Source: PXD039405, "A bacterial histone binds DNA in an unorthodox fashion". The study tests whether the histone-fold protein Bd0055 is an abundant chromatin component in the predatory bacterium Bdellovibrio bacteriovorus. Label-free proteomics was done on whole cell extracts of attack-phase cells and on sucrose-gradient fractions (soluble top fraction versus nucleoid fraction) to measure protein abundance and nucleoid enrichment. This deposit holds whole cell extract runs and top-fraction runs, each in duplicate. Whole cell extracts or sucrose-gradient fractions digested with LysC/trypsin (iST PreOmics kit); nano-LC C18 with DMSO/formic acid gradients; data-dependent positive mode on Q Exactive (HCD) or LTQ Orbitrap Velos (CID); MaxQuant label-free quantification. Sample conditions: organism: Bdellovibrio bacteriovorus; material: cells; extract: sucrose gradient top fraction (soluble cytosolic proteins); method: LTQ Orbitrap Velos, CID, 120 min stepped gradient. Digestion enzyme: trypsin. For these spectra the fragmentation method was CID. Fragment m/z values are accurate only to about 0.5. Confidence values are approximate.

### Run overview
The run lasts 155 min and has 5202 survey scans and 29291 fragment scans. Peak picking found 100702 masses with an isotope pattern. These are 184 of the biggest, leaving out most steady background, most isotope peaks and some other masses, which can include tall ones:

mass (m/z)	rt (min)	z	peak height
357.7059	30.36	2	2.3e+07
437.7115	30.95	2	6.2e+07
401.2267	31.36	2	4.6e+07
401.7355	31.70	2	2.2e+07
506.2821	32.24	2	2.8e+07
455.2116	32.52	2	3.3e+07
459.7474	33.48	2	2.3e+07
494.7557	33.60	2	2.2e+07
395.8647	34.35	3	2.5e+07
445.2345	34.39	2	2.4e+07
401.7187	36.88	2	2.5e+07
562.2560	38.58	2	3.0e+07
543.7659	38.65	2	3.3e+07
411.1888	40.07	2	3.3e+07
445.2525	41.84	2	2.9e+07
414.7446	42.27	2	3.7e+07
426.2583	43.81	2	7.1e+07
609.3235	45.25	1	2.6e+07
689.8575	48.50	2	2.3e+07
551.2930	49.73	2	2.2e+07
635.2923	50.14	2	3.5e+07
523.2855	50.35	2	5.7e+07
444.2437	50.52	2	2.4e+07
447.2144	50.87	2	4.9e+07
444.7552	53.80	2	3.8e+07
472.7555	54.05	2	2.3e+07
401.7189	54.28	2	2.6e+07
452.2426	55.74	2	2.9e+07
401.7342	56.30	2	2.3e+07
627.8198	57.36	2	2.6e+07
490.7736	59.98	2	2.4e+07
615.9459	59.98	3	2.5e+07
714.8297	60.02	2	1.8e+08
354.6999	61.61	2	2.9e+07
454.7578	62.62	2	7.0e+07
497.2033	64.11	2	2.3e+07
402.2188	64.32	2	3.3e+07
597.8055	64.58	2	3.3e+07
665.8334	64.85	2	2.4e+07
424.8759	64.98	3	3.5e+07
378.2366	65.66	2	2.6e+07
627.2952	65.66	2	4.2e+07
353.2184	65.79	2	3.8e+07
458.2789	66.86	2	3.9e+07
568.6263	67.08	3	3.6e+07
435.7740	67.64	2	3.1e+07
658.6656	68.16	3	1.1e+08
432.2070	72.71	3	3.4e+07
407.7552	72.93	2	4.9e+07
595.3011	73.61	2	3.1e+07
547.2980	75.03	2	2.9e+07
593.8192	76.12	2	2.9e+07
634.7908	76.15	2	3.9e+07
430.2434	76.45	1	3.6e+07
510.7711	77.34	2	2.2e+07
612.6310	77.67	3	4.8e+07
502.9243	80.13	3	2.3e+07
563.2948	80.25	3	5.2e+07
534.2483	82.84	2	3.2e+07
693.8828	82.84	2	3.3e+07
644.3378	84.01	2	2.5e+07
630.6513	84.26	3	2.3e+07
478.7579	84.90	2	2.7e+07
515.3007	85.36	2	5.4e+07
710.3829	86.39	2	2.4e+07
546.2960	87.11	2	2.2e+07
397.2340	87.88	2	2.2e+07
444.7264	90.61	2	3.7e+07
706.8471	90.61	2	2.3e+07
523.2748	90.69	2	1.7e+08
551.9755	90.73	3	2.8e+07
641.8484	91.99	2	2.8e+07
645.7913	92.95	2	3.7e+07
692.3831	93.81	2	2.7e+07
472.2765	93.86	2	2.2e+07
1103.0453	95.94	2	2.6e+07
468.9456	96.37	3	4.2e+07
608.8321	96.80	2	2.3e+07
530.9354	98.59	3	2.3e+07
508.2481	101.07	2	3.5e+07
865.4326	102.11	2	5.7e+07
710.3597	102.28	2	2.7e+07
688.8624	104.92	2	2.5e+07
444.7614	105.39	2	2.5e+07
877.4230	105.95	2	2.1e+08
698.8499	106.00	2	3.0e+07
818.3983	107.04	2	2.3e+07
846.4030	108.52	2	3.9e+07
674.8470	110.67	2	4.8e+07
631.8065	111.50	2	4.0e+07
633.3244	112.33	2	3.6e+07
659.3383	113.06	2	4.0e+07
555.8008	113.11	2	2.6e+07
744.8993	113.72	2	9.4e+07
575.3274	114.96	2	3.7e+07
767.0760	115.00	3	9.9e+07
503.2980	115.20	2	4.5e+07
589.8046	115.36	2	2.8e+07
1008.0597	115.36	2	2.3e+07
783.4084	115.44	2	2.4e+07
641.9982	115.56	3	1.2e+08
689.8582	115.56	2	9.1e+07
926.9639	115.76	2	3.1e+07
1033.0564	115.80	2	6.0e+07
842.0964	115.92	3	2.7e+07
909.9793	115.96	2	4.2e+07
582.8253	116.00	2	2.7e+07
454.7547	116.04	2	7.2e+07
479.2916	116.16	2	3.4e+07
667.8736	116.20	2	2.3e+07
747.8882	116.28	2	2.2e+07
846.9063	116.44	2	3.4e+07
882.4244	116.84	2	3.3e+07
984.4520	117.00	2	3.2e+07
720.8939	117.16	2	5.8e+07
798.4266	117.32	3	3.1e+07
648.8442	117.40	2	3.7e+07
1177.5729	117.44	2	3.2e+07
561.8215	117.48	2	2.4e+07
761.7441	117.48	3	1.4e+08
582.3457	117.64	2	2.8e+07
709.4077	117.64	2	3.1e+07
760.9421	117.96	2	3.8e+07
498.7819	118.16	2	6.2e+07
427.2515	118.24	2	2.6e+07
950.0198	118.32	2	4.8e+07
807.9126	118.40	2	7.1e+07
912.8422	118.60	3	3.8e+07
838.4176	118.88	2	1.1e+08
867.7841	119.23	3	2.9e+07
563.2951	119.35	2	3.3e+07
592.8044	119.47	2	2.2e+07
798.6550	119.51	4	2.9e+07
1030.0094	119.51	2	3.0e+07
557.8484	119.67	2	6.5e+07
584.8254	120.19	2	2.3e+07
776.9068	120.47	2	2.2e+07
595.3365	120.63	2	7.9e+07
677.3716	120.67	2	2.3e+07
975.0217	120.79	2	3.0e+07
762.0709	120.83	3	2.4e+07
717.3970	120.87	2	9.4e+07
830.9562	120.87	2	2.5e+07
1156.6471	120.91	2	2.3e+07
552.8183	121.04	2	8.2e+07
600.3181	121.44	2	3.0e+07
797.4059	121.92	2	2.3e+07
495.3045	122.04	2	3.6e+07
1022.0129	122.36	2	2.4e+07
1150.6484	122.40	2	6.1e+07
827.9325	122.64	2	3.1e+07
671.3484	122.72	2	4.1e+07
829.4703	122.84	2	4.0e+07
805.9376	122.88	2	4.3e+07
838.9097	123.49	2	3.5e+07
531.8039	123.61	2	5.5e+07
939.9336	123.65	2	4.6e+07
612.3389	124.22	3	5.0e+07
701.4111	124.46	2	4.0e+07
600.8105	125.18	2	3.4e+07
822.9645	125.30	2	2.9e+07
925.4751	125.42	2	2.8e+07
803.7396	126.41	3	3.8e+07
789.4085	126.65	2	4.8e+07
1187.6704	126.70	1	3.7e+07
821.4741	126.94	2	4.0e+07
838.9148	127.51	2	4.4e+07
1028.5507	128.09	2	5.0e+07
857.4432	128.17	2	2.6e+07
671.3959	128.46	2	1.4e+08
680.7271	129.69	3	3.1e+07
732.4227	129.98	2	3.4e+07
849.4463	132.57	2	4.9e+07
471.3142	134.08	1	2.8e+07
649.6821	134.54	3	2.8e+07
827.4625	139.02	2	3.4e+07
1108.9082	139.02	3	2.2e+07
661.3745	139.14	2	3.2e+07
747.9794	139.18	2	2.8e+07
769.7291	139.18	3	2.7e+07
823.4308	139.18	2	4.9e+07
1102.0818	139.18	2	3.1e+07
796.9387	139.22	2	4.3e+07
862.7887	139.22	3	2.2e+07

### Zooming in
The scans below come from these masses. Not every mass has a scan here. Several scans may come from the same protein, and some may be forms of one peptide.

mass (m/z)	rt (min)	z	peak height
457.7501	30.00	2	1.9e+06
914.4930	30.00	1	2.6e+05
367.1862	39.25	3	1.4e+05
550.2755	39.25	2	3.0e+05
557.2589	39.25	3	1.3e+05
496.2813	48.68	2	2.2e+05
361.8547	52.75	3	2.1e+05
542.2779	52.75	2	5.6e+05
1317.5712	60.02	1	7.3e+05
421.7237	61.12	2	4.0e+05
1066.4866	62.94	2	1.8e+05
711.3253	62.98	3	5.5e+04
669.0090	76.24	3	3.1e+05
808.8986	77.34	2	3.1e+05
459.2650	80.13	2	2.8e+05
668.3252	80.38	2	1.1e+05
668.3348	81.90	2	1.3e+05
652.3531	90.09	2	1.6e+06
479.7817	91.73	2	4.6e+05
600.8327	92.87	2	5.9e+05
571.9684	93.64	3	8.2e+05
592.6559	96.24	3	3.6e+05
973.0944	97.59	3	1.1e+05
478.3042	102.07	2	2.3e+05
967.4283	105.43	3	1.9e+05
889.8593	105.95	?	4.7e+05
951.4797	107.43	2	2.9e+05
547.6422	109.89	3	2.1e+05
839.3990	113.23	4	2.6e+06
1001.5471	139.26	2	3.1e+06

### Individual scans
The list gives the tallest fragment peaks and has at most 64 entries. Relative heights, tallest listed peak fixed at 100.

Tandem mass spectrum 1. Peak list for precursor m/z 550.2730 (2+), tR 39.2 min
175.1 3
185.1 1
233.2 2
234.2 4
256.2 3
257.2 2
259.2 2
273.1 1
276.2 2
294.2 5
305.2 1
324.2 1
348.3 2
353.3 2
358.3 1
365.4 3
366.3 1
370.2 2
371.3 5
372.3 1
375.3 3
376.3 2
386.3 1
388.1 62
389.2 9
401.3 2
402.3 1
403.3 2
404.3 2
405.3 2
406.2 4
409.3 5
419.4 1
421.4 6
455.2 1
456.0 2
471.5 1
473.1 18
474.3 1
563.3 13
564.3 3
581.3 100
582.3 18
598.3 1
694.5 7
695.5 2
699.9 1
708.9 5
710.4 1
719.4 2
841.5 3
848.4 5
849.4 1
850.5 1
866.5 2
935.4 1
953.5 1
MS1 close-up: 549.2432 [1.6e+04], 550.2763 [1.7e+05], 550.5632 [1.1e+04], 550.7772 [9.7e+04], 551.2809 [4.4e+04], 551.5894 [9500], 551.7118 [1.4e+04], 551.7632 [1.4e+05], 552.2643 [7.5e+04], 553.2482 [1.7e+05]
Assignments: y2 (234.2), y3-H2O (353.3), y3 (371.3), y3 isotope (372.3), b3-H2O (388.1), b3-H2O isotope (389.2), b3 (406.2), y7 2+ (421.4), y5-H2O (563.3), y5 (581.3), y5 isotope (582.3), y6 (694.5), y6 isotope (695.5), y7 (841.5), b7-H2O (848.4), b7-H2O isotope (849.4), b7 (866.5)
Likeliest peptide: EEM(ox)IPLHSK (prob. 0.90)
Source protein: Hemolysin-type calcium binding protein / bacteriocin (frpC, Q6ML14)

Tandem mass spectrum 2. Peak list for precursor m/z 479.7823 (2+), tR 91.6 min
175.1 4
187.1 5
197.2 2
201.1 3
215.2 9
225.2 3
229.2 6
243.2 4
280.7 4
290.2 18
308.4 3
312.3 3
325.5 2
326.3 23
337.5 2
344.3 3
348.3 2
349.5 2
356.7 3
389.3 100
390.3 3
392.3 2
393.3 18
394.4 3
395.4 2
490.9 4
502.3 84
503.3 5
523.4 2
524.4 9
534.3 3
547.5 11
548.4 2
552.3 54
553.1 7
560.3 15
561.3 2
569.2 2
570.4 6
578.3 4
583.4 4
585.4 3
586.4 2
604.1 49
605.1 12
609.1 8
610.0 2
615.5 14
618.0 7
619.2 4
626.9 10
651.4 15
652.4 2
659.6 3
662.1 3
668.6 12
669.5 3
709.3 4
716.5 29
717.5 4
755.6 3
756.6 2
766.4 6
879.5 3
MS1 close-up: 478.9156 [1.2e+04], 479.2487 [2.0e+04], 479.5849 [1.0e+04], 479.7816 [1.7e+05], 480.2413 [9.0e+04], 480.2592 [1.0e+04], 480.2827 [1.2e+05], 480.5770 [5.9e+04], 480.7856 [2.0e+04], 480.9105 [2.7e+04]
Assignments: y1 (175.1), a2 (215.2), b2-H2O (225.2), b2 (243.2), y2 (290.2), b3-H2O (326.3), b3 (344.3), y3 (389.3), y3 isotope (390.3), y4 (502.3), y4 isotope (503.3), b5 (570.4), y5 (615.5), b6-H2O (651.4), b6 (669.5), y6 (716.5), y6 isotope (717.5)
Likeliest peptide: EITLIVDR (prob. 0.99)
Source protein: Flp pilus assembly protein TadA (TadA, Q6MRH3)

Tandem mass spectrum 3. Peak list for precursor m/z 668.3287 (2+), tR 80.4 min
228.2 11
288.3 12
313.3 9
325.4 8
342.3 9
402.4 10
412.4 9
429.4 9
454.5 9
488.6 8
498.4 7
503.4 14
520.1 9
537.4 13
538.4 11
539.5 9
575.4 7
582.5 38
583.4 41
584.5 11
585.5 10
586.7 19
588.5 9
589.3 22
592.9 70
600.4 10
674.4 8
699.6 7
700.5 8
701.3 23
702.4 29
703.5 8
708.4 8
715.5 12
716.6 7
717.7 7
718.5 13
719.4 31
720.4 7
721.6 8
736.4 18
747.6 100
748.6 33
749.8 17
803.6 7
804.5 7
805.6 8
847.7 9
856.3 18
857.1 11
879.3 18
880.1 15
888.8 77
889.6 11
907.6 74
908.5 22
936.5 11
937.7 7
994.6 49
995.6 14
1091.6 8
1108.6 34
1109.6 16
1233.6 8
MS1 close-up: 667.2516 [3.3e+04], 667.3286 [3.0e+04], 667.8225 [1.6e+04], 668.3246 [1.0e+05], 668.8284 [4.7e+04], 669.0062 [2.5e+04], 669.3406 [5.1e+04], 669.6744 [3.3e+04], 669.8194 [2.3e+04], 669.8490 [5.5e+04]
Assignments: b2 (228.2), y2 (288.3), b3 (342.3), y3 (402.4), b4-NH3 (412.4), b4 (429.4), y7 2+ (454.5), y4 (503.4), y5-NH3 (583.4), y5-NH3 isotope (584.5), b5 (589.3), y5 (600.4), a6 (708.4), b6-H2O (718.5), b6-NH3 (719.4), b6-NH3 isotope (720.4), b6 (736.4), y6 (747.6), y6 isotope (748.6), y7 (907.6), y7 isotope (908.5), y8 (994.6), y8 isotope (995.6), y9-NH3 (1091.6), y9 (1108.6), y9 isotope (1109.6)
Likeliest peptide: LNNSC(cam)FPTNLR (prob. 0.99)
Source protein: Hemolysin-type calcium binding protein / bacteriocin (frpC, Q6ML14)

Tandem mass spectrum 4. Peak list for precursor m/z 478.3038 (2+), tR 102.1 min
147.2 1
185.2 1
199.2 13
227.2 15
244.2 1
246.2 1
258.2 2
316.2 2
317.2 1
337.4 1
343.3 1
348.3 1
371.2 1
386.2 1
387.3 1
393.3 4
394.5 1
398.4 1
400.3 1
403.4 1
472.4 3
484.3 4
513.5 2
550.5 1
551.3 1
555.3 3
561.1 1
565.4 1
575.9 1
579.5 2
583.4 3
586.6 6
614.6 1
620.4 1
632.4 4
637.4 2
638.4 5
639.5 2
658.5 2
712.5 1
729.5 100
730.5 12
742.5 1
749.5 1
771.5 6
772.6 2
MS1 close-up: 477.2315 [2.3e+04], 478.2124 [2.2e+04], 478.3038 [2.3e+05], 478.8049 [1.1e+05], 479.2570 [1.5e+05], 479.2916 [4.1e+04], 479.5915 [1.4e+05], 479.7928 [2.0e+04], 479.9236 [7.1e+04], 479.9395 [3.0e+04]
Assignments: a2 (199.2), b2 (227.2), y4 (472.4), b4 (484.3), y5 (632.4), y6 (729.5), y6 isotope (730.5)
Likeliest peptide: IIPC(cam)LLVK (prob. 0.85)
Source protein: imidazole glycerol-phosphate synthase (hisF, Q6MME3)

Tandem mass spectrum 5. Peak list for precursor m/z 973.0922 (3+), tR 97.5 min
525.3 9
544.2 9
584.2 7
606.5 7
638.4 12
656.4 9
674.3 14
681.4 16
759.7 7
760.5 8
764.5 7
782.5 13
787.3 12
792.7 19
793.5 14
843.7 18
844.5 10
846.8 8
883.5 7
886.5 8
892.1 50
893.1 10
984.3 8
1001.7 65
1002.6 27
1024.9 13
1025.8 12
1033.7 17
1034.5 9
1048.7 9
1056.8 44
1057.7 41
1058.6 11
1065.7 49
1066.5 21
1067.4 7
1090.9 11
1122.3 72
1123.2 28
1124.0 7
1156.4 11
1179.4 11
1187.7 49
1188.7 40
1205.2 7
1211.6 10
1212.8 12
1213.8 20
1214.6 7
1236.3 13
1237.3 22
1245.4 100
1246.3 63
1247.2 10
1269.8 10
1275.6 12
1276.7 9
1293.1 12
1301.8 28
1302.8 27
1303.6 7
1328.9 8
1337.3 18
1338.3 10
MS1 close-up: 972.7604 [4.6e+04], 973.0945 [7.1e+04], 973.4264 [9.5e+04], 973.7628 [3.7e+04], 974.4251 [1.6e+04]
Assignments: b6-H2O (525.3), y5 (544.2), y12 2+ or y18-H2O 3+ (638.4), b7 (674.3), y6 (681.4), y7 (782.5), b8 (787.3), y16 2+ (843.7), y8 (883.5), y25 3+ (892.1), y9 (984.3), y19 2+ (1001.7), y20 2+ (1065.7), y21 2+ (1122.3), y22 2+ (1187.7), y23 2+ (1245.4), y12 (1275.6), y12 isotope (1276.7), y24 2+ (1301.8), y25 2+ (1337.3)
Likeliest peptide: DGAALDMLQAMNTGHDGSM(ox)TTTHANSPR via the M+1 peak (prob. 0.55); else DGAALDMLQAMN(deam)TGHDGSM(ox)TTTHANSPR (prob. 0.40); else DGAALDMLQ(deam)AMNTGHDGSM(ox)TTTHANSPR (prob. 0.05)
Source protein: Flp pilus assembly protein TadA (TadA, Q6MRH3)

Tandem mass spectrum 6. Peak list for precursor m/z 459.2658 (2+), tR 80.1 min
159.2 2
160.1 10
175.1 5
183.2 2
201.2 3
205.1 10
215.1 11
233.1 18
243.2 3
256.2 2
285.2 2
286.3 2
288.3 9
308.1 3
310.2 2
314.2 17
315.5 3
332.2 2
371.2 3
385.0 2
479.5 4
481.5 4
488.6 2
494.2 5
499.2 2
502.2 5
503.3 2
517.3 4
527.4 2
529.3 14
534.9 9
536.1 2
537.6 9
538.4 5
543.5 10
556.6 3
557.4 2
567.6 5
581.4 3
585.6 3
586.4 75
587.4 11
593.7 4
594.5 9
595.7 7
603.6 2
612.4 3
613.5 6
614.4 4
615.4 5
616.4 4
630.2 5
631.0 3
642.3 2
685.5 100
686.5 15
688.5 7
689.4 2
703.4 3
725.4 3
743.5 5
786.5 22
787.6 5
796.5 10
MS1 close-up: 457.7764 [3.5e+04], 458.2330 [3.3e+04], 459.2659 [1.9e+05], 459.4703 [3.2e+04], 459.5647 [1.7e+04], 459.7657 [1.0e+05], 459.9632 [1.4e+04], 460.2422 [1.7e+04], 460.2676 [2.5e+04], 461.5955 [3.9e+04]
Assignments: y1 (175.1), a2 (205.1), b2-H2O (215.1), b2 (233.1), y2 (288.3), b3-H2O (314.2), b3 (332.2), b4-H2O (371.2), b5-H2O (499.2), b5 (517.3), y4 (529.3), y5 (586.4), y5 isotope (587.4), b6-H2O (612.4), y6 (685.5), y6 isotope (686.5), b7-H2O (725.4), b7 (743.5), y7 (786.5), y7 isotope (787.6)
Likeliest peptide: MTVGQIIR (prob. 0.99)
Source protein: Oligopeptide ABC transporter, ATP-binding protein (appF, Q6ML32)

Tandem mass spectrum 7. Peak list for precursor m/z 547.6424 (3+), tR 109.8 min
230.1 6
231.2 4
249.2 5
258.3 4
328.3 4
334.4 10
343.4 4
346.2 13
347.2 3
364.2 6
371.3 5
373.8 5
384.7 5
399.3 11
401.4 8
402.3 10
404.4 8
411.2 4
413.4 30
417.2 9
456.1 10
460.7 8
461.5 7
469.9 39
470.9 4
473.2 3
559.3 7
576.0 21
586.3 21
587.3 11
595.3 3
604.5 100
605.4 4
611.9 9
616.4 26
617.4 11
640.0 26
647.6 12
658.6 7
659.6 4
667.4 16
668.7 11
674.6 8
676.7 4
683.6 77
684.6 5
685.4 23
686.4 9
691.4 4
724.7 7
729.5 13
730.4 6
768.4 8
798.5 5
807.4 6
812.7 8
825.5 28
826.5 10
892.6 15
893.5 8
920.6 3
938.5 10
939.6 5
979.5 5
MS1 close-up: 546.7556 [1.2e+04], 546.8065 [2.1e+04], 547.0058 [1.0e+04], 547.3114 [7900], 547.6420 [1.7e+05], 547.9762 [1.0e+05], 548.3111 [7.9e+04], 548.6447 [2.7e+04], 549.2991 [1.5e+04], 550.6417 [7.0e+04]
Assignments: y5 2+ (334.4), b3-NH3 (346.2), y3 (401.4), y7 2+ (413.4), b4-NH3 (417.2), y13 3+ (456.1), y8 2+ (469.9), b5-H2O (473.2), y10 2+ (576.0), b6-H2O (586.3), y11 2+ (604.5), b12-H2O 2+ (611.9), y12 2+ (640.0), y5 (667.4), y13 2+ (683.6), b7-H2O (685.4), b7-H2O isotope (686.4), y6 (768.4), b8-H2O (798.5), y7 (825.5), y7 isotope (826.5), y8 (938.5), y8 isotope (939.6)
Likeliest peptide: QFSAGIVLGTHEILR (prob. 0.99)
Source protein: Hypothetical membrane spanning protein (Bd1208, Q6MNN6)

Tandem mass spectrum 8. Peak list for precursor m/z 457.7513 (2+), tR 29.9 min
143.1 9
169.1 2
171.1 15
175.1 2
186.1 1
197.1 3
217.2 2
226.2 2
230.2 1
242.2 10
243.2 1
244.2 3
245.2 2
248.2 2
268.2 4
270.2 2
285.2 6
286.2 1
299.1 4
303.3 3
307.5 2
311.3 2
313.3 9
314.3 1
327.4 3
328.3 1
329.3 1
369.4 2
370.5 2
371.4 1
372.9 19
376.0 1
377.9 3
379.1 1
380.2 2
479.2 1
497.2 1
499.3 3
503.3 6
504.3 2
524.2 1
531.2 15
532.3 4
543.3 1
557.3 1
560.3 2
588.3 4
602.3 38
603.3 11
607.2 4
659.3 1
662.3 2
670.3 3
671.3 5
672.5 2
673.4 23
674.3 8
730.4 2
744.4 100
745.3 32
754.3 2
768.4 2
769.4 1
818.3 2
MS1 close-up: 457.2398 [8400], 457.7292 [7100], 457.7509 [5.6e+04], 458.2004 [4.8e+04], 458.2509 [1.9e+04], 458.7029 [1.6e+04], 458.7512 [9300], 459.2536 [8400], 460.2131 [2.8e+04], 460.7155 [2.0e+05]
Assignments: a2 (143.1), b2 (171.1), b3 (242.2), a4 (285.2), b4 (313.3), y8 2+ (372.9), b6 (499.3), y5 (531.2), y5 isotope (532.3), y6 (602.3), y6 isotope (603.3), y7 (673.4), y7 isotope (674.3), y8 (744.4), y8 isotope (745.3), b9 (768.4), b9 isotope (769.4)
Likeliest peptide: AVAAADPATK (prob. 0.99)
Source protein: Adventurous gliding motility protein R (aglR, Q6MPL4)

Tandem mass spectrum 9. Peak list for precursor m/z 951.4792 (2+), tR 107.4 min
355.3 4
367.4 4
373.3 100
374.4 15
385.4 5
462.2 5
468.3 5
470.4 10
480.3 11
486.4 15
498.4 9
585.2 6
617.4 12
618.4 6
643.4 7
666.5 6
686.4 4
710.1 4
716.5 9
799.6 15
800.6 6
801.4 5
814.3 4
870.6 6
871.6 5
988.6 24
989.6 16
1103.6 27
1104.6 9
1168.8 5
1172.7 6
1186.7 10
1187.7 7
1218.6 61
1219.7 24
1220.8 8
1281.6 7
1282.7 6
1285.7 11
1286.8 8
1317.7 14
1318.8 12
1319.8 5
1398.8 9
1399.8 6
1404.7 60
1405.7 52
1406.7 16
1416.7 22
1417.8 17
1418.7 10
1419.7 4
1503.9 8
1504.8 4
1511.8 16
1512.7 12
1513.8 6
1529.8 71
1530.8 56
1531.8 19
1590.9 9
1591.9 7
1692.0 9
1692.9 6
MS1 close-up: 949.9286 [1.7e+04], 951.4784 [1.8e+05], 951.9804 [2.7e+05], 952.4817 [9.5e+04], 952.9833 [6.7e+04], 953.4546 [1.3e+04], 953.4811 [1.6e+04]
Assignments: y3-H2O (355.3), y3 (373.3), y3 isotope (374.4), y4-H2O (468.3), a5 (470.4), b5-H2O (480.3), y4 (486.4), b5 (498.4), y5 (617.4), y5 isotope (618.4), b7-H2O (666.5), y6 (716.5), b8 (799.6), b8 isotope (800.6), y9 (988.6), y9 isotope (989.6), y10 (1103.6), y10 isotope (1104.6), b12 (1186.7), b12 isotope (1187.7), y11 (1218.6), y11 isotope (1219.7), b13 (1285.7), b13 isotope (1286.8), y12 (1317.7), y12 isotope (1318.8), b14-H2O (1398.8), y13 (1404.7), y13 isotope (1405.7), b14 (1416.7), b14 isotope (1417.8), y14 (1503.9), y14 isotope (1504.8), b15-H2O (1511.8), b15 (1529.8), b15 isotope (1530.8), y15 (1590.9), y15 isotope (1591.9), y16 (1692.0), y16 isotope (1692.9)
Likeliest peptide: IPTSVSVDDSGQVMIPEK (prob. 0.99)
Source protein: Hemolysin-type calcium binding protein / bacteriocin (frpC, Q6ML14)

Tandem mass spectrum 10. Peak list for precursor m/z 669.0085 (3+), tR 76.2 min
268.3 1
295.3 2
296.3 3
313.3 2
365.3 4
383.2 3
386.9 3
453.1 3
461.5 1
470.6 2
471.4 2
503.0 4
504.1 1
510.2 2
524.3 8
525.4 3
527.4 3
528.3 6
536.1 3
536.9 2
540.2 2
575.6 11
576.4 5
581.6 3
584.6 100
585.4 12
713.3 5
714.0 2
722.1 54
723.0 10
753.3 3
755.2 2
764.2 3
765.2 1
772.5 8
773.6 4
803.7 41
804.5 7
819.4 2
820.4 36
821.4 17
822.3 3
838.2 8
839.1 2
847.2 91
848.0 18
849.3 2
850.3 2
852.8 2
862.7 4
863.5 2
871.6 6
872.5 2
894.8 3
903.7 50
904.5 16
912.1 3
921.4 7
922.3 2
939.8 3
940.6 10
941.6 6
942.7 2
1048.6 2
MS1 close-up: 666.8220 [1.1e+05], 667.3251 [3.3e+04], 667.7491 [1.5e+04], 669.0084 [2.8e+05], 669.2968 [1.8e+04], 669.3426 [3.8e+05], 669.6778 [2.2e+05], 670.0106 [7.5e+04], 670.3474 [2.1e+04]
Assignments: b4-NH3 (383.2), y11-H2O 2+ (575.6), y11 2+ (584.6), y13 2+ or b13 2+ (722.1), y7 (772.5), y7 isotope (773.6), y14 2+ (803.7), b7-H2O (820.4), b7-H2O isotope (821.4), b7 (838.2), b7 isotope (839.1), y15 2+ (847.2), y16 2+ (903.7), y9 (940.6), y9 isotope (941.6)
Likeliest peptide: QAISYC(cam)DARPAPLTNTVK (prob. 0.99)
Source protein: Adventurous gliding motility protein R (aglR, Q6MPL4)

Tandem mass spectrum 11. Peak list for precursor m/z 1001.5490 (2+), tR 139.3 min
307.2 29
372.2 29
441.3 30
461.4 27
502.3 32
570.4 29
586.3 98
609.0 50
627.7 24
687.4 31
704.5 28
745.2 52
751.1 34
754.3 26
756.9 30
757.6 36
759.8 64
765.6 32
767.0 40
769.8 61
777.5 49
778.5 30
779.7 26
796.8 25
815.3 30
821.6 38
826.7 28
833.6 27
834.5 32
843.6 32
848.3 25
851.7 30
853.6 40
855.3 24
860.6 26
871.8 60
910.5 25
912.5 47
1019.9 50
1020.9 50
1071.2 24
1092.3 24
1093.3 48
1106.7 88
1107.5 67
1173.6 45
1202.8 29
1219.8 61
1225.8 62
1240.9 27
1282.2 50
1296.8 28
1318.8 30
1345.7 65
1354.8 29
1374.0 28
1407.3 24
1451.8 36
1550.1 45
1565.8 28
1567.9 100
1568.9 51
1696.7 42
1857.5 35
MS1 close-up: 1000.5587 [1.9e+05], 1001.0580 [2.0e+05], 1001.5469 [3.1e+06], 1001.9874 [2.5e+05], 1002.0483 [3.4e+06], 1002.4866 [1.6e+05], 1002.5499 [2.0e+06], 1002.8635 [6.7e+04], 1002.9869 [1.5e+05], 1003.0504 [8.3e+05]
Assignments: no assignments
Likeliest peptide: no reliable match

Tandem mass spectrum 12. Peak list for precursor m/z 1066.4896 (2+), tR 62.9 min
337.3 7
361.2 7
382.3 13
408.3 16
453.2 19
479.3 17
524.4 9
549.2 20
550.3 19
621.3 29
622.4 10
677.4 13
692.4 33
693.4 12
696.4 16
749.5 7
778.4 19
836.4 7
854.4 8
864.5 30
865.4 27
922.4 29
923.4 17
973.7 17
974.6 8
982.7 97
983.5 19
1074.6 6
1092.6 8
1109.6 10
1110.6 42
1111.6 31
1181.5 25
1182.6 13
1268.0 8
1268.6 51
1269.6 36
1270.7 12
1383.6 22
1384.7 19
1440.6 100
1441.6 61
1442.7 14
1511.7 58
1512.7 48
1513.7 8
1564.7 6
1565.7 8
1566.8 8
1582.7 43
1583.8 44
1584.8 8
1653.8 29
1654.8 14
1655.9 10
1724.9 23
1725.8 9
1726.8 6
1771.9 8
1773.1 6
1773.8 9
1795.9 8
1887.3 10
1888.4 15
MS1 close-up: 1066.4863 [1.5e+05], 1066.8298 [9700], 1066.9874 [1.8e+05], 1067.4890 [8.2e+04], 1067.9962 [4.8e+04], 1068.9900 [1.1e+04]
Assignments: b4 (337.3), y3 (361.2), b5 (408.3), b6 (479.3), y5 (549.2), b8 (621.3), b8 isotope (622.4), y6 (677.4), b9 (692.4), b9 isotope (693.4), b10 (749.5), y7 (778.4), a11 (836.4), b11 (864.5), y8 (865.4), y9 (922.4), y9 isotope (923.4), y22 2+ (982.7), b14 (1109.6), y11 (1110.6), y11 isotope (1111.6), y12 (1181.5), y12 isotope (1182.6), y13 (1268.6), y13 isotope (1269.6), y14 (1383.6), y14 isotope (1384.7), y15 (1440.6), y15 isotope (1441.6), y16 (1511.7), y16 isotope (1512.7), y17-H2O (1564.7), y17 (1582.7), y18 (1653.8), y18 isotope (1654.8), y19 (1724.9), y19 isotope (1725.8), b21 (1771.9), y20 (1795.9)
Likeliest peptide: PAPAAAAAAGDSASTGSTQGMDAR (prob. 0.99)
Source protein: Flp pilus assembly protein TadA (TadA, Q6MRH3)

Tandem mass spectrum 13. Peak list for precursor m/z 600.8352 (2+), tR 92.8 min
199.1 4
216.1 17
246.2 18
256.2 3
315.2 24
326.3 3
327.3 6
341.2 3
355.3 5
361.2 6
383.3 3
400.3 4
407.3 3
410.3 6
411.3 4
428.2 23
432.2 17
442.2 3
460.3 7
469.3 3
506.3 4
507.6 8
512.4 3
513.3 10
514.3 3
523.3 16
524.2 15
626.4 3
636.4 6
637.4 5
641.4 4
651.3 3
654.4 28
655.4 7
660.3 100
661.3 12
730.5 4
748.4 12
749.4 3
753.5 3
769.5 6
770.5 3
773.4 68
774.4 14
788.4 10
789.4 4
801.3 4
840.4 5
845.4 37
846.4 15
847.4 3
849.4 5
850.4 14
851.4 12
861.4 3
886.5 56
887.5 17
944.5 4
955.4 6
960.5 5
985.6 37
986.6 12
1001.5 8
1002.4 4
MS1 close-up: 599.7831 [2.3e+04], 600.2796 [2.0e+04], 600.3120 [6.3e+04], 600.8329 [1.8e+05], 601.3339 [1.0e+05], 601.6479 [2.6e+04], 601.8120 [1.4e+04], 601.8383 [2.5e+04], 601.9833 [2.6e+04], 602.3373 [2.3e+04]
Assignments: b2-NH3 (199.1), b2 (216.1), y2 (246.2), b3 (315.2), y3 (361.2), a4 (400.3), b4-H2O (410.3), b4 (428.2), y4 (432.2), a5 (513.3), b5-H2O (523.3), a6 (626.4), b6-H2O (636.4), b6 (654.4), b6 isotope (655.4), y6 (660.3), y6 isotope (661.3), b7 (769.5), b7 isotope (770.5), y7 (773.4), y7 isotope (774.4), y8 (886.5), y8 isotope (887.5), y9 (985.6), y9 isotope (986.6)
Likeliest peptide: SQVLLIDADAR (prob. 0.99)
Source protein: Flp pilus assembly protein TadA (TadA, Q6MRH3)

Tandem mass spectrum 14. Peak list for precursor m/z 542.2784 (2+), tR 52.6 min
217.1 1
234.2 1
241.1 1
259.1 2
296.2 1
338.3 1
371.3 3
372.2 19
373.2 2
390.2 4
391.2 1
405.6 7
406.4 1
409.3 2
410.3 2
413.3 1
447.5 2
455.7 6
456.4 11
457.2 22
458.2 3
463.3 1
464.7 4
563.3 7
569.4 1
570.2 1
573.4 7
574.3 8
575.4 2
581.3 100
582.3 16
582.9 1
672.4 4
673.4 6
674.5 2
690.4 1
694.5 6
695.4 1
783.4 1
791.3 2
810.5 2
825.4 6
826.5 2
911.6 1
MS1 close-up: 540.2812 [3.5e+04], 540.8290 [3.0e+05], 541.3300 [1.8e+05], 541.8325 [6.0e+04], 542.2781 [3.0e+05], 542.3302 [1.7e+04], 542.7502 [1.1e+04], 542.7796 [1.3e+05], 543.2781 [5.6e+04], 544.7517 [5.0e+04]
Relative to scan 1, the neutral mass is about 15.99 Da lighter. Recurring here: scan 1's y3, y5 and y6. Shifted by that mass: scan 1's b3 to 390.2, y7 to 825.4.
Assignments: b2 (259.1), y3 (371.3), b3-H2O (372.2), b3-H2O isotope (373.2), b3 (390.2), b3 isotope (391.2), y5-H2O (563.3), y5 (581.3), y6 (694.5), y7 (825.4), y7 isotope (826.5)
Likeliest peptide: EEMIPLHSK (prob. 0.99)
Source protein: Hemolysin-type calcium binding protein / bacteriocin (frpC, Q6ML14)

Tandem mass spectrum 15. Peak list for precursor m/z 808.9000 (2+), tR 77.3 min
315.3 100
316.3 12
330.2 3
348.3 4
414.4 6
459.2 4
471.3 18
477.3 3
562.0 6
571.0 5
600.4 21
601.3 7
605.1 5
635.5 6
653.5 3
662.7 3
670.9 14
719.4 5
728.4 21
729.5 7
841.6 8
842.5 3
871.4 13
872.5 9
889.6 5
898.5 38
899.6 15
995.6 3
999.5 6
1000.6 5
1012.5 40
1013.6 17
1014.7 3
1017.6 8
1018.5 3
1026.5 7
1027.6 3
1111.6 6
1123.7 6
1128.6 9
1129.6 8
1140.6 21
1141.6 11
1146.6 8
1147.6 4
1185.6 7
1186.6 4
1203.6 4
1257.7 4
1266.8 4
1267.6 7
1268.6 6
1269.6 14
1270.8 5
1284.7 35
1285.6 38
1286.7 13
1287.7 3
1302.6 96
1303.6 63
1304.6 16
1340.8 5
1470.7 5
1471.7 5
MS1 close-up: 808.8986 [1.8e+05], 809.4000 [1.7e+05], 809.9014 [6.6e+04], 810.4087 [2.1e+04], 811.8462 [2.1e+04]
Assignments: y3 (315.3), b3-H2O (330.2), b3 (348.3), y4 (414.4), b4-H2O (459.2), y5 (471.3), b4 (477.3), y11 2+ (571.0), y6 (600.4), y6 isotope (601.3), b5 (605.1), y12 2+ (635.5), y13 2+ (670.9), b6 (719.4), y7 (728.4), y7 isotope (729.5), y8 (841.6), y8 isotope (842.5), b8-H2O (871.4), b8-H2O isotope (872.5), b8 (889.6), y9 (898.5), y9 isotope (899.6), y10-NH3 (995.6), b9-H2O (999.5), y10 (1012.5), y10 isotope (1013.6), b9 (1017.6), b9 isotope (1018.5), b10-H2O (1128.6), y11 (1140.6), y11 isotope (1141.6), b10 (1146.6), b10 isotope (1147.6), b11-H2O (1185.6), b11 (1203.6), y12 (1269.6), y12 isotope (1270.8), b12-H2O (1284.7), b12-NH3 (1285.6), b12-NH3 isotope (1286.7), b12 (1302.6), b12 isotope (1303.6), y13 (1340.8)
Likeliest peptide: EFAEQNGLQEGVPAK (prob. 0.99)
Source protein: Hypothetical membrane spanning protein (Bd1208, Q6MNN6)

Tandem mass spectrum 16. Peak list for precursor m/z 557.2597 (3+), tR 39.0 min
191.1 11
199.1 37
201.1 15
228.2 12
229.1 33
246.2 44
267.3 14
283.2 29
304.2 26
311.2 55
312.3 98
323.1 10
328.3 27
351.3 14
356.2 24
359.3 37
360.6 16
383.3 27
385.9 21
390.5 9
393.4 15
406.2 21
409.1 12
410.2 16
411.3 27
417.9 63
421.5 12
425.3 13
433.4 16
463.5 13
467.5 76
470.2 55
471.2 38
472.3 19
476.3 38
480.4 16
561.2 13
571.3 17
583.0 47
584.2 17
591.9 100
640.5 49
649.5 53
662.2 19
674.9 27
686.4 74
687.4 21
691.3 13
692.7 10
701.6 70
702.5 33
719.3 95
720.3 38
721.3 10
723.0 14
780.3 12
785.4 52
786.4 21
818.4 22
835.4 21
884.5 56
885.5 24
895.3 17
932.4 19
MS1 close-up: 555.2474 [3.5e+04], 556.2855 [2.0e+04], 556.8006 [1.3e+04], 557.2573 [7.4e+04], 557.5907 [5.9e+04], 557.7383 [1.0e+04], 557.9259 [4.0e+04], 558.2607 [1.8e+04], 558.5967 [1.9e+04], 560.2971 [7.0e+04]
Assignments: y2 (304.2), b3-NH3 (356.2), y3 or y11 3+ (433.4), b4-H2O (470.2), b8 2+ (476.3), y4 (561.2), y10 2+ (591.9), y11 2+ (649.5), y5 (662.2), y6 (719.3), y6 isotope (720.3), y12 2+ (723.0), y7 (818.4), y8 (932.4)
Likeliest peptide: QPM(ox)DIHNVGTQEER (prob. 0.99)
Source protein: Oligopeptide ABC transporter, ATP-binding protein (appF, Q6ML32)

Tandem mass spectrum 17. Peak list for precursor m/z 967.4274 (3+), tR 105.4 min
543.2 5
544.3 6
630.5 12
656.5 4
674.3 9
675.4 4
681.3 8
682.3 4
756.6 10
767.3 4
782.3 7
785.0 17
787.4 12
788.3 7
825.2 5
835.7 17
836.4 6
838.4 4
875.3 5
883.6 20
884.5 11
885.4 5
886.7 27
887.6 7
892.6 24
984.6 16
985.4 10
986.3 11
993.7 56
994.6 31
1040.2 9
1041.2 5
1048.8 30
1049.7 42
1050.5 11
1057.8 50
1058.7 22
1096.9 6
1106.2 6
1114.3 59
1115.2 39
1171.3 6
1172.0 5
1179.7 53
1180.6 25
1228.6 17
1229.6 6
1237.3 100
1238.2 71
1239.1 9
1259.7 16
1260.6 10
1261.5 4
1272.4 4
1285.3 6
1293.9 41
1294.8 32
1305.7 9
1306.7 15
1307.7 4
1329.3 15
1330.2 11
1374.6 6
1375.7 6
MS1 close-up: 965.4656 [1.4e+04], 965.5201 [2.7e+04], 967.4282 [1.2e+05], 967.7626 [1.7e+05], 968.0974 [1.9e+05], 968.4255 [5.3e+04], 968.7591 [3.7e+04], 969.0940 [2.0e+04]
Assignments: b6 (543.2), y5 (544.3), y12 2+ (630.5), b7-H2O (656.5), b7 (674.3), b7 isotope (675.4), y6 (681.3), y6 isotope (682.3), y14 2+ (756.6), y7 (782.3), y15 2+ (785.0), b8 (787.4), b8 isotope (788.3), y16 2+ (835.7), y8 (883.6), y8 isotope (884.5), y25 3+ (886.7), y17 2+ (892.6), y9 (984.6), y9 isotope (985.4), y19 2+ (993.7), y20 2+ (1057.8), y21 2+ (1114.3), y22 2+ (1179.7), y23 2+ (1237.3), y12 (1259.7), y12 isotope (1260.6), y24 2+ (1293.9), y25 2+ (1329.3), y13 (1374.6), y13 isotope (1375.7)
Likeliest peptide: DGAALDMLQAMNTGHDGSMTTTHANSPR (prob. 0.99)
Source protein: Flp pilus assembly protein TadA (TadA, Q6MRH3)

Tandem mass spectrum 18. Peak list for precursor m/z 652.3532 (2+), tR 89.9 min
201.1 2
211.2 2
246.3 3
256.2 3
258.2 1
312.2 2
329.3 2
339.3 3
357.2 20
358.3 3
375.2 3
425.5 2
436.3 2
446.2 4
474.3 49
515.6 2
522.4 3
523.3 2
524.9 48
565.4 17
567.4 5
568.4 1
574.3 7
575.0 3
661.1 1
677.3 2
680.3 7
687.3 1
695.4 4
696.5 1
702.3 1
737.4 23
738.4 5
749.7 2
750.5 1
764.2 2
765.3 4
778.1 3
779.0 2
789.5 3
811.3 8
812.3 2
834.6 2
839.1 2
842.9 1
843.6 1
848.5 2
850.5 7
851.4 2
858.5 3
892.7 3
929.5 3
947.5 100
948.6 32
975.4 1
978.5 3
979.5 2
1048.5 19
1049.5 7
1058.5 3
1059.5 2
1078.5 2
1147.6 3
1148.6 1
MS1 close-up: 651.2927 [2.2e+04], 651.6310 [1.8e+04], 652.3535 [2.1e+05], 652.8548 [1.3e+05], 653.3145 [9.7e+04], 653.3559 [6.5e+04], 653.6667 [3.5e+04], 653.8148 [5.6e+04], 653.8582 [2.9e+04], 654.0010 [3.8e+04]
Assignments: y2 (246.3), b3 (256.2), a4 (329.3), b4-H2O (339.3), b4 (357.2), b4 isotope (358.3), y3 (375.2), b5-H2O (436.3), y4 (446.2), y9 2+ (474.3), y10 2+ (524.9), y11-H2O 2+ (565.4), b6 (567.4), b6 isotope (568.4), y11 2+ (574.3), y6 (680.3), b8 (695.4), b8 isotope (696.5), y7 (737.4), y7 isotope (738.4), y8 (850.5), y8 isotope (851.4), b9 (858.5), y9 (947.5), y9 isotope (948.6), y10 (1048.5), y10 isotope (1049.5), b11 (1058.5), b11 isotope (1059.5), y11 (1147.6), y11 isotope (1148.6)
Likeliest peptide: GVVTPIGAYAEAR (prob. 0.99)
Source protein: Hemolysin-type calcium binding protein / bacteriocin (frpC, Q6ML14)

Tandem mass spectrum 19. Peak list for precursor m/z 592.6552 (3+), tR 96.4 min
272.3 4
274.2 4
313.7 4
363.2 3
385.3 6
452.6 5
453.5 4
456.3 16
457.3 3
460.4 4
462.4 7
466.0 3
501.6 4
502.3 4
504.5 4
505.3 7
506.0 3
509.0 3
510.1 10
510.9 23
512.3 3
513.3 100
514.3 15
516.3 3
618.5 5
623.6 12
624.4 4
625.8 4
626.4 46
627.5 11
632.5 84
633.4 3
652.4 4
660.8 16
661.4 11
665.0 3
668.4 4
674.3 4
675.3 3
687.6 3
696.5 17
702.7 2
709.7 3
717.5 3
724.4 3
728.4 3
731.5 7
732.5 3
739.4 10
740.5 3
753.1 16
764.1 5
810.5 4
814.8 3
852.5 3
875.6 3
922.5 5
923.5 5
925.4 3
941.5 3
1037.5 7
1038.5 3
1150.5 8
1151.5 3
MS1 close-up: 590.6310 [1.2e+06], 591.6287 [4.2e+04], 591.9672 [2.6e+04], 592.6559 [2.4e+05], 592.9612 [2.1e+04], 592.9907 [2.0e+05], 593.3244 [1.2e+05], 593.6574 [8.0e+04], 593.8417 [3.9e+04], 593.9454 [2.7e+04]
Assignments: y2 (272.3), y3 (385.3), y4 (456.3), y4 isotope (457.3), b9-H2O 2+ (510.1), y5 (513.3), y5 isotope (514.3), b11-H2O 2+ (623.6), y6 (626.4), y6 isotope (627.5), b11 2+ (632.5), b12 2+ (660.8), b13 2+ (696.5), y7 (739.4), y7 isotope (740.5), b14 2+ (753.1), y8 (810.5), b9 (1037.5), b9 isotope (1038.5), b10 (1150.5), b10 isotope (1151.5)
Likeliest peptide: NPQHPYTQALIGAIPR (prob. 0.90)
Source protein: Oligopeptide ABC transporter, ATP-binding protein (appF, Q6ML32)

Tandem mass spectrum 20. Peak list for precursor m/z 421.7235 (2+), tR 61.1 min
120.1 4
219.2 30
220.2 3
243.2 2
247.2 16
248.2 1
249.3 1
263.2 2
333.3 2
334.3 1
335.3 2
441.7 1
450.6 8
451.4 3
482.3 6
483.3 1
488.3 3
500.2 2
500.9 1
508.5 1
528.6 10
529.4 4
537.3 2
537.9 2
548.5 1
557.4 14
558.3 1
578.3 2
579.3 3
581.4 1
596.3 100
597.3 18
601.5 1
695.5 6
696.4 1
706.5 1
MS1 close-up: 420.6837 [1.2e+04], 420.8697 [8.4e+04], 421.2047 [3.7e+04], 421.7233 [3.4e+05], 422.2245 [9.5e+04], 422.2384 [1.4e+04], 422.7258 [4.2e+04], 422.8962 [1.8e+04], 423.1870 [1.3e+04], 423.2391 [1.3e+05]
Assignments: a2 (219.2), b2 (247.2), a3 (333.3), y3 (335.3), y4 (482.3), y4 isotope (483.3), y5-NH3 (579.3), y5 (596.3), y5 isotope (597.3), y6 (695.5)
Likeliest peptide: FVNFTSK (prob. 0.98)
Source protein: Rhodanese-related sulfurtransferases (Bd3549, Q6MHJ2)

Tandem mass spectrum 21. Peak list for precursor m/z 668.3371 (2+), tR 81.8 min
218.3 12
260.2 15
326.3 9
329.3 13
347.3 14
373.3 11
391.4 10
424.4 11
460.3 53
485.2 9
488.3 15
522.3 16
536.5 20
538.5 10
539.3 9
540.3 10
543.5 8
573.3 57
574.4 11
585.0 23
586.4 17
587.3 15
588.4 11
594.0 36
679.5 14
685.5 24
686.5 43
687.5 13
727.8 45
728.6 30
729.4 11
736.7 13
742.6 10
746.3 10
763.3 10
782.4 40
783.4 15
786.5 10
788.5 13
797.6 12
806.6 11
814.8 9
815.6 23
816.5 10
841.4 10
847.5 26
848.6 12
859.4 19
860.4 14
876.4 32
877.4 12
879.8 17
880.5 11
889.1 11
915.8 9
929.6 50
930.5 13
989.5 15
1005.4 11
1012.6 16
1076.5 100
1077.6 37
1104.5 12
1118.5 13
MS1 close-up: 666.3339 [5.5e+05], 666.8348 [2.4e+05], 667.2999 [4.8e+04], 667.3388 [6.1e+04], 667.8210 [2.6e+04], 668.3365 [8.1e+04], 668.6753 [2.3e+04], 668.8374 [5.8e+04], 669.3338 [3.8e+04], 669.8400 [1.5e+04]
Assignments: y2 (218.3), b2 (260.2), y3 (347.3), y4 (460.3), y5 (573.3), y5 isotope (574.4), y10-H2O 2+ (594.0), y6 (686.5), y6 isotope (687.5), b6-NH3 (746.3), b6 (763.3), y7 (815.6), y7 isotope (816.5), b7-NH3 (859.4), b7 (876.4), b7 isotope (877.4), y8 (929.6), y8 isotope (930.5), b8 (989.5), y9 (1076.5), y9 isotope (1077.6), b9 (1118.5)
Likeliest peptide: MQM(ox)NEIILEAK (prob. 0.99)
Source protein: Oligopeptide ABC transporter, ATP-binding protein (appF, Q6ML32)

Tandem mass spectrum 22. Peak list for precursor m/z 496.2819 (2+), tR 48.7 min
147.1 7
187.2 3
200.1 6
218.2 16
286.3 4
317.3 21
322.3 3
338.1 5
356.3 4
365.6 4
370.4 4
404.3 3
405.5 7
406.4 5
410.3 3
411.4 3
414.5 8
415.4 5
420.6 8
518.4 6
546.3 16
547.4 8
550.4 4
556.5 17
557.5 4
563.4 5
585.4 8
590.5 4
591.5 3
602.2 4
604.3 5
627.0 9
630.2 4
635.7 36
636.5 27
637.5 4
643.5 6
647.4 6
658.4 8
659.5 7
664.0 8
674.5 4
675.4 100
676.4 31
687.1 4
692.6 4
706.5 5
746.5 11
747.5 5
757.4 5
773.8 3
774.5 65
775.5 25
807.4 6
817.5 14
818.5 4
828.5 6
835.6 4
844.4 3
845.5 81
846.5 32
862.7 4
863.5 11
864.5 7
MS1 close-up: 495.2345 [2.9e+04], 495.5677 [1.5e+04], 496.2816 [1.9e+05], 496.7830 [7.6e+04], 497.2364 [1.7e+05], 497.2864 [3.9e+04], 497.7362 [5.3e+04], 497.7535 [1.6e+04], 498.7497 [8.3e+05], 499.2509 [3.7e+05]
Assignments: y1 (147.1), y2 (218.2), b2 (286.3), y3 (317.3), b4 (546.3), a5 (647.4), b5-NH3 (658.4), b5 (675.4), b5 isotope (676.4), y6 (706.5), a6 (746.5), b6-NH3 (757.4), b6 (774.5), b6 isotope (775.5), y7-H2O or a7 (817.5), b7-NH3 (828.5), y7 (835.6), b7 (845.5), b7 isotope (846.5)
Likeliest peptide: REFIEVAK (prob. 0.98)
Source protein: imidazole glycerol-phosphate synthase (hisF, Q6MME3)

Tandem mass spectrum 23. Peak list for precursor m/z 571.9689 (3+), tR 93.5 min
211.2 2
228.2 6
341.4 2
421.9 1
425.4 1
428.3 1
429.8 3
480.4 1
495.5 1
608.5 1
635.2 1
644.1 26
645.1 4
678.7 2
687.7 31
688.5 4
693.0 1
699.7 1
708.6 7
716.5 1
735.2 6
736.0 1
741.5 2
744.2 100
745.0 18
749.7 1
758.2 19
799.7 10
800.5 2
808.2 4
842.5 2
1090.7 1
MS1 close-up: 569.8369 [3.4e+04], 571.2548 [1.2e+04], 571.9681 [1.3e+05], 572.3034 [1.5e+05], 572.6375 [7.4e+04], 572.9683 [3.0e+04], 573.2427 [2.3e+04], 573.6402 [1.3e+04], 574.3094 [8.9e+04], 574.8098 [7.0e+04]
Assignments: b2 (228.2), y11 3+ (429.8), y11 2+ (644.1), y12 2+ (687.7), b7-NH3 (708.6), y13-H2O 2+ (735.2), y13 2+ (744.2), y14-NH3 2+ (799.7), y14 2+ (808.2), y7 (842.5), y9 (1090.7)
Likeliest peptide: VQLSPVTFTSNDHLR (prob. 0.99)
Source protein: Flp pilus assembly protein TadA (TadA, Q6MRH3)

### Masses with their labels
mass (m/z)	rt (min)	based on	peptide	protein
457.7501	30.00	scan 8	AVAAADPATK	aglR
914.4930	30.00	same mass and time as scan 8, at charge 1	AVAAADPATK	aglR
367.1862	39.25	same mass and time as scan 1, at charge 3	EEM(ox)IPLHSK	frpC
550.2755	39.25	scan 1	EEM(ox)IPLHSK	frpC
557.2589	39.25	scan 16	QPM(ox)DIHNVGTQEER	appF
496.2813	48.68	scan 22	REFIEVAK	hisF
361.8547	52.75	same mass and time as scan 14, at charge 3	EEMIPLHSK	frpC
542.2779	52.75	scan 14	EEMIPLHSK	frpC
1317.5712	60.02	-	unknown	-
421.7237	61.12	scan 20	FVNFTSK	Rhodanese-related sulfurtransferases (Q6MHJ2)
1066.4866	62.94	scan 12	PAPAAAAAAGDSASTGSTQGMDAR	TadA
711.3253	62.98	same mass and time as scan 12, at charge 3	PAPAAAAAAGDSASTGSTQGMDAR	TadA
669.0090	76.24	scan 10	QAISYC(cam)DARPAPLTNTVK	aglR
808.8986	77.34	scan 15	EFAEQNGLQEGVPAK	Hypothetical membrane spanning protein (Q6MNN6)
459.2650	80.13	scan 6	MTVGQIIR	appF
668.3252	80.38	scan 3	LNNSC(cam)FPTNLR	frpC
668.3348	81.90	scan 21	MQM(ox)NEIILEAK	appF
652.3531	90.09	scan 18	GVVTPIGAYAEAR	frpC
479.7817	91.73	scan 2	EITLIVDR	TadA
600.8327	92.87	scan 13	SQVLLIDADAR	TadA
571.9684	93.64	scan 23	VQLSPVTFTSNDHLR	TadA
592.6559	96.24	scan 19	NPQHPYTQALIGAIPR	appF
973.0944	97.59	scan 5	DGAALDMLQAMNTGHDGSM(ox)TTTHANSPR via the M+1 peak (uncertain)	TadA
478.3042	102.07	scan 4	IIPC(cam)LLVK	hisF
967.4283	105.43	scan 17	DGAALDMLQAMNTGHDGSMTTTHANSPR	TadA
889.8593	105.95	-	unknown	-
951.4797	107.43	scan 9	IPTSVSVDDSGQVMIPEK	frpC
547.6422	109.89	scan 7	QFSAGIVLGTHEILR	Hypothetical membrane spanning protein (Q6MNN6)
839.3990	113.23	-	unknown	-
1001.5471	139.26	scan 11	unknown	-

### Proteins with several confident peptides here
- Scans 1, 3, 9, 14 and 18: 4 peptides of Hemolysin-type calcium binding protein / bacteriocin (frpC, Q6ML14). These scans cover residues 65-75, 151-168, 354-362 and 373-385 of its 418 residues.
- Scans 2, 5, 12, 13, 17 and 23: 5 peptides of Flp pilus assembly protein TadA (TadA, Q6MRH3). These scans cover residues 38-48, 260-283, 324-331, 386-400 and 567-594 of its 739 residues.
- Scans 4 and 22: 2 peptides of imidazole glycerol-phosphate synthase (hisF, Q6MME3). These scans cover residues 6-13 and 153-160 of its 259 residues.
- Scans 6, 16, 19 and 21: 4 peptides of Oligopeptide ABC transporter, ATP-binding protein (appF, Q6ML32). These scans cover residues 1-11, 112-133 and 248-263 of its 329 residues.
- Scans 7 and 15: 2 peptides of Hypothetical membrane spanning protein (Bd1208, Q6MNN6). These scans cover residues 141-155 and 160-174 of its 251 residues.
- Scans 8 and 10: 2 peptides of Adventurous gliding motility protein R (aglR, Q6MPL4). These scans cover residues 70-87 and 149-158 of its 221 residues.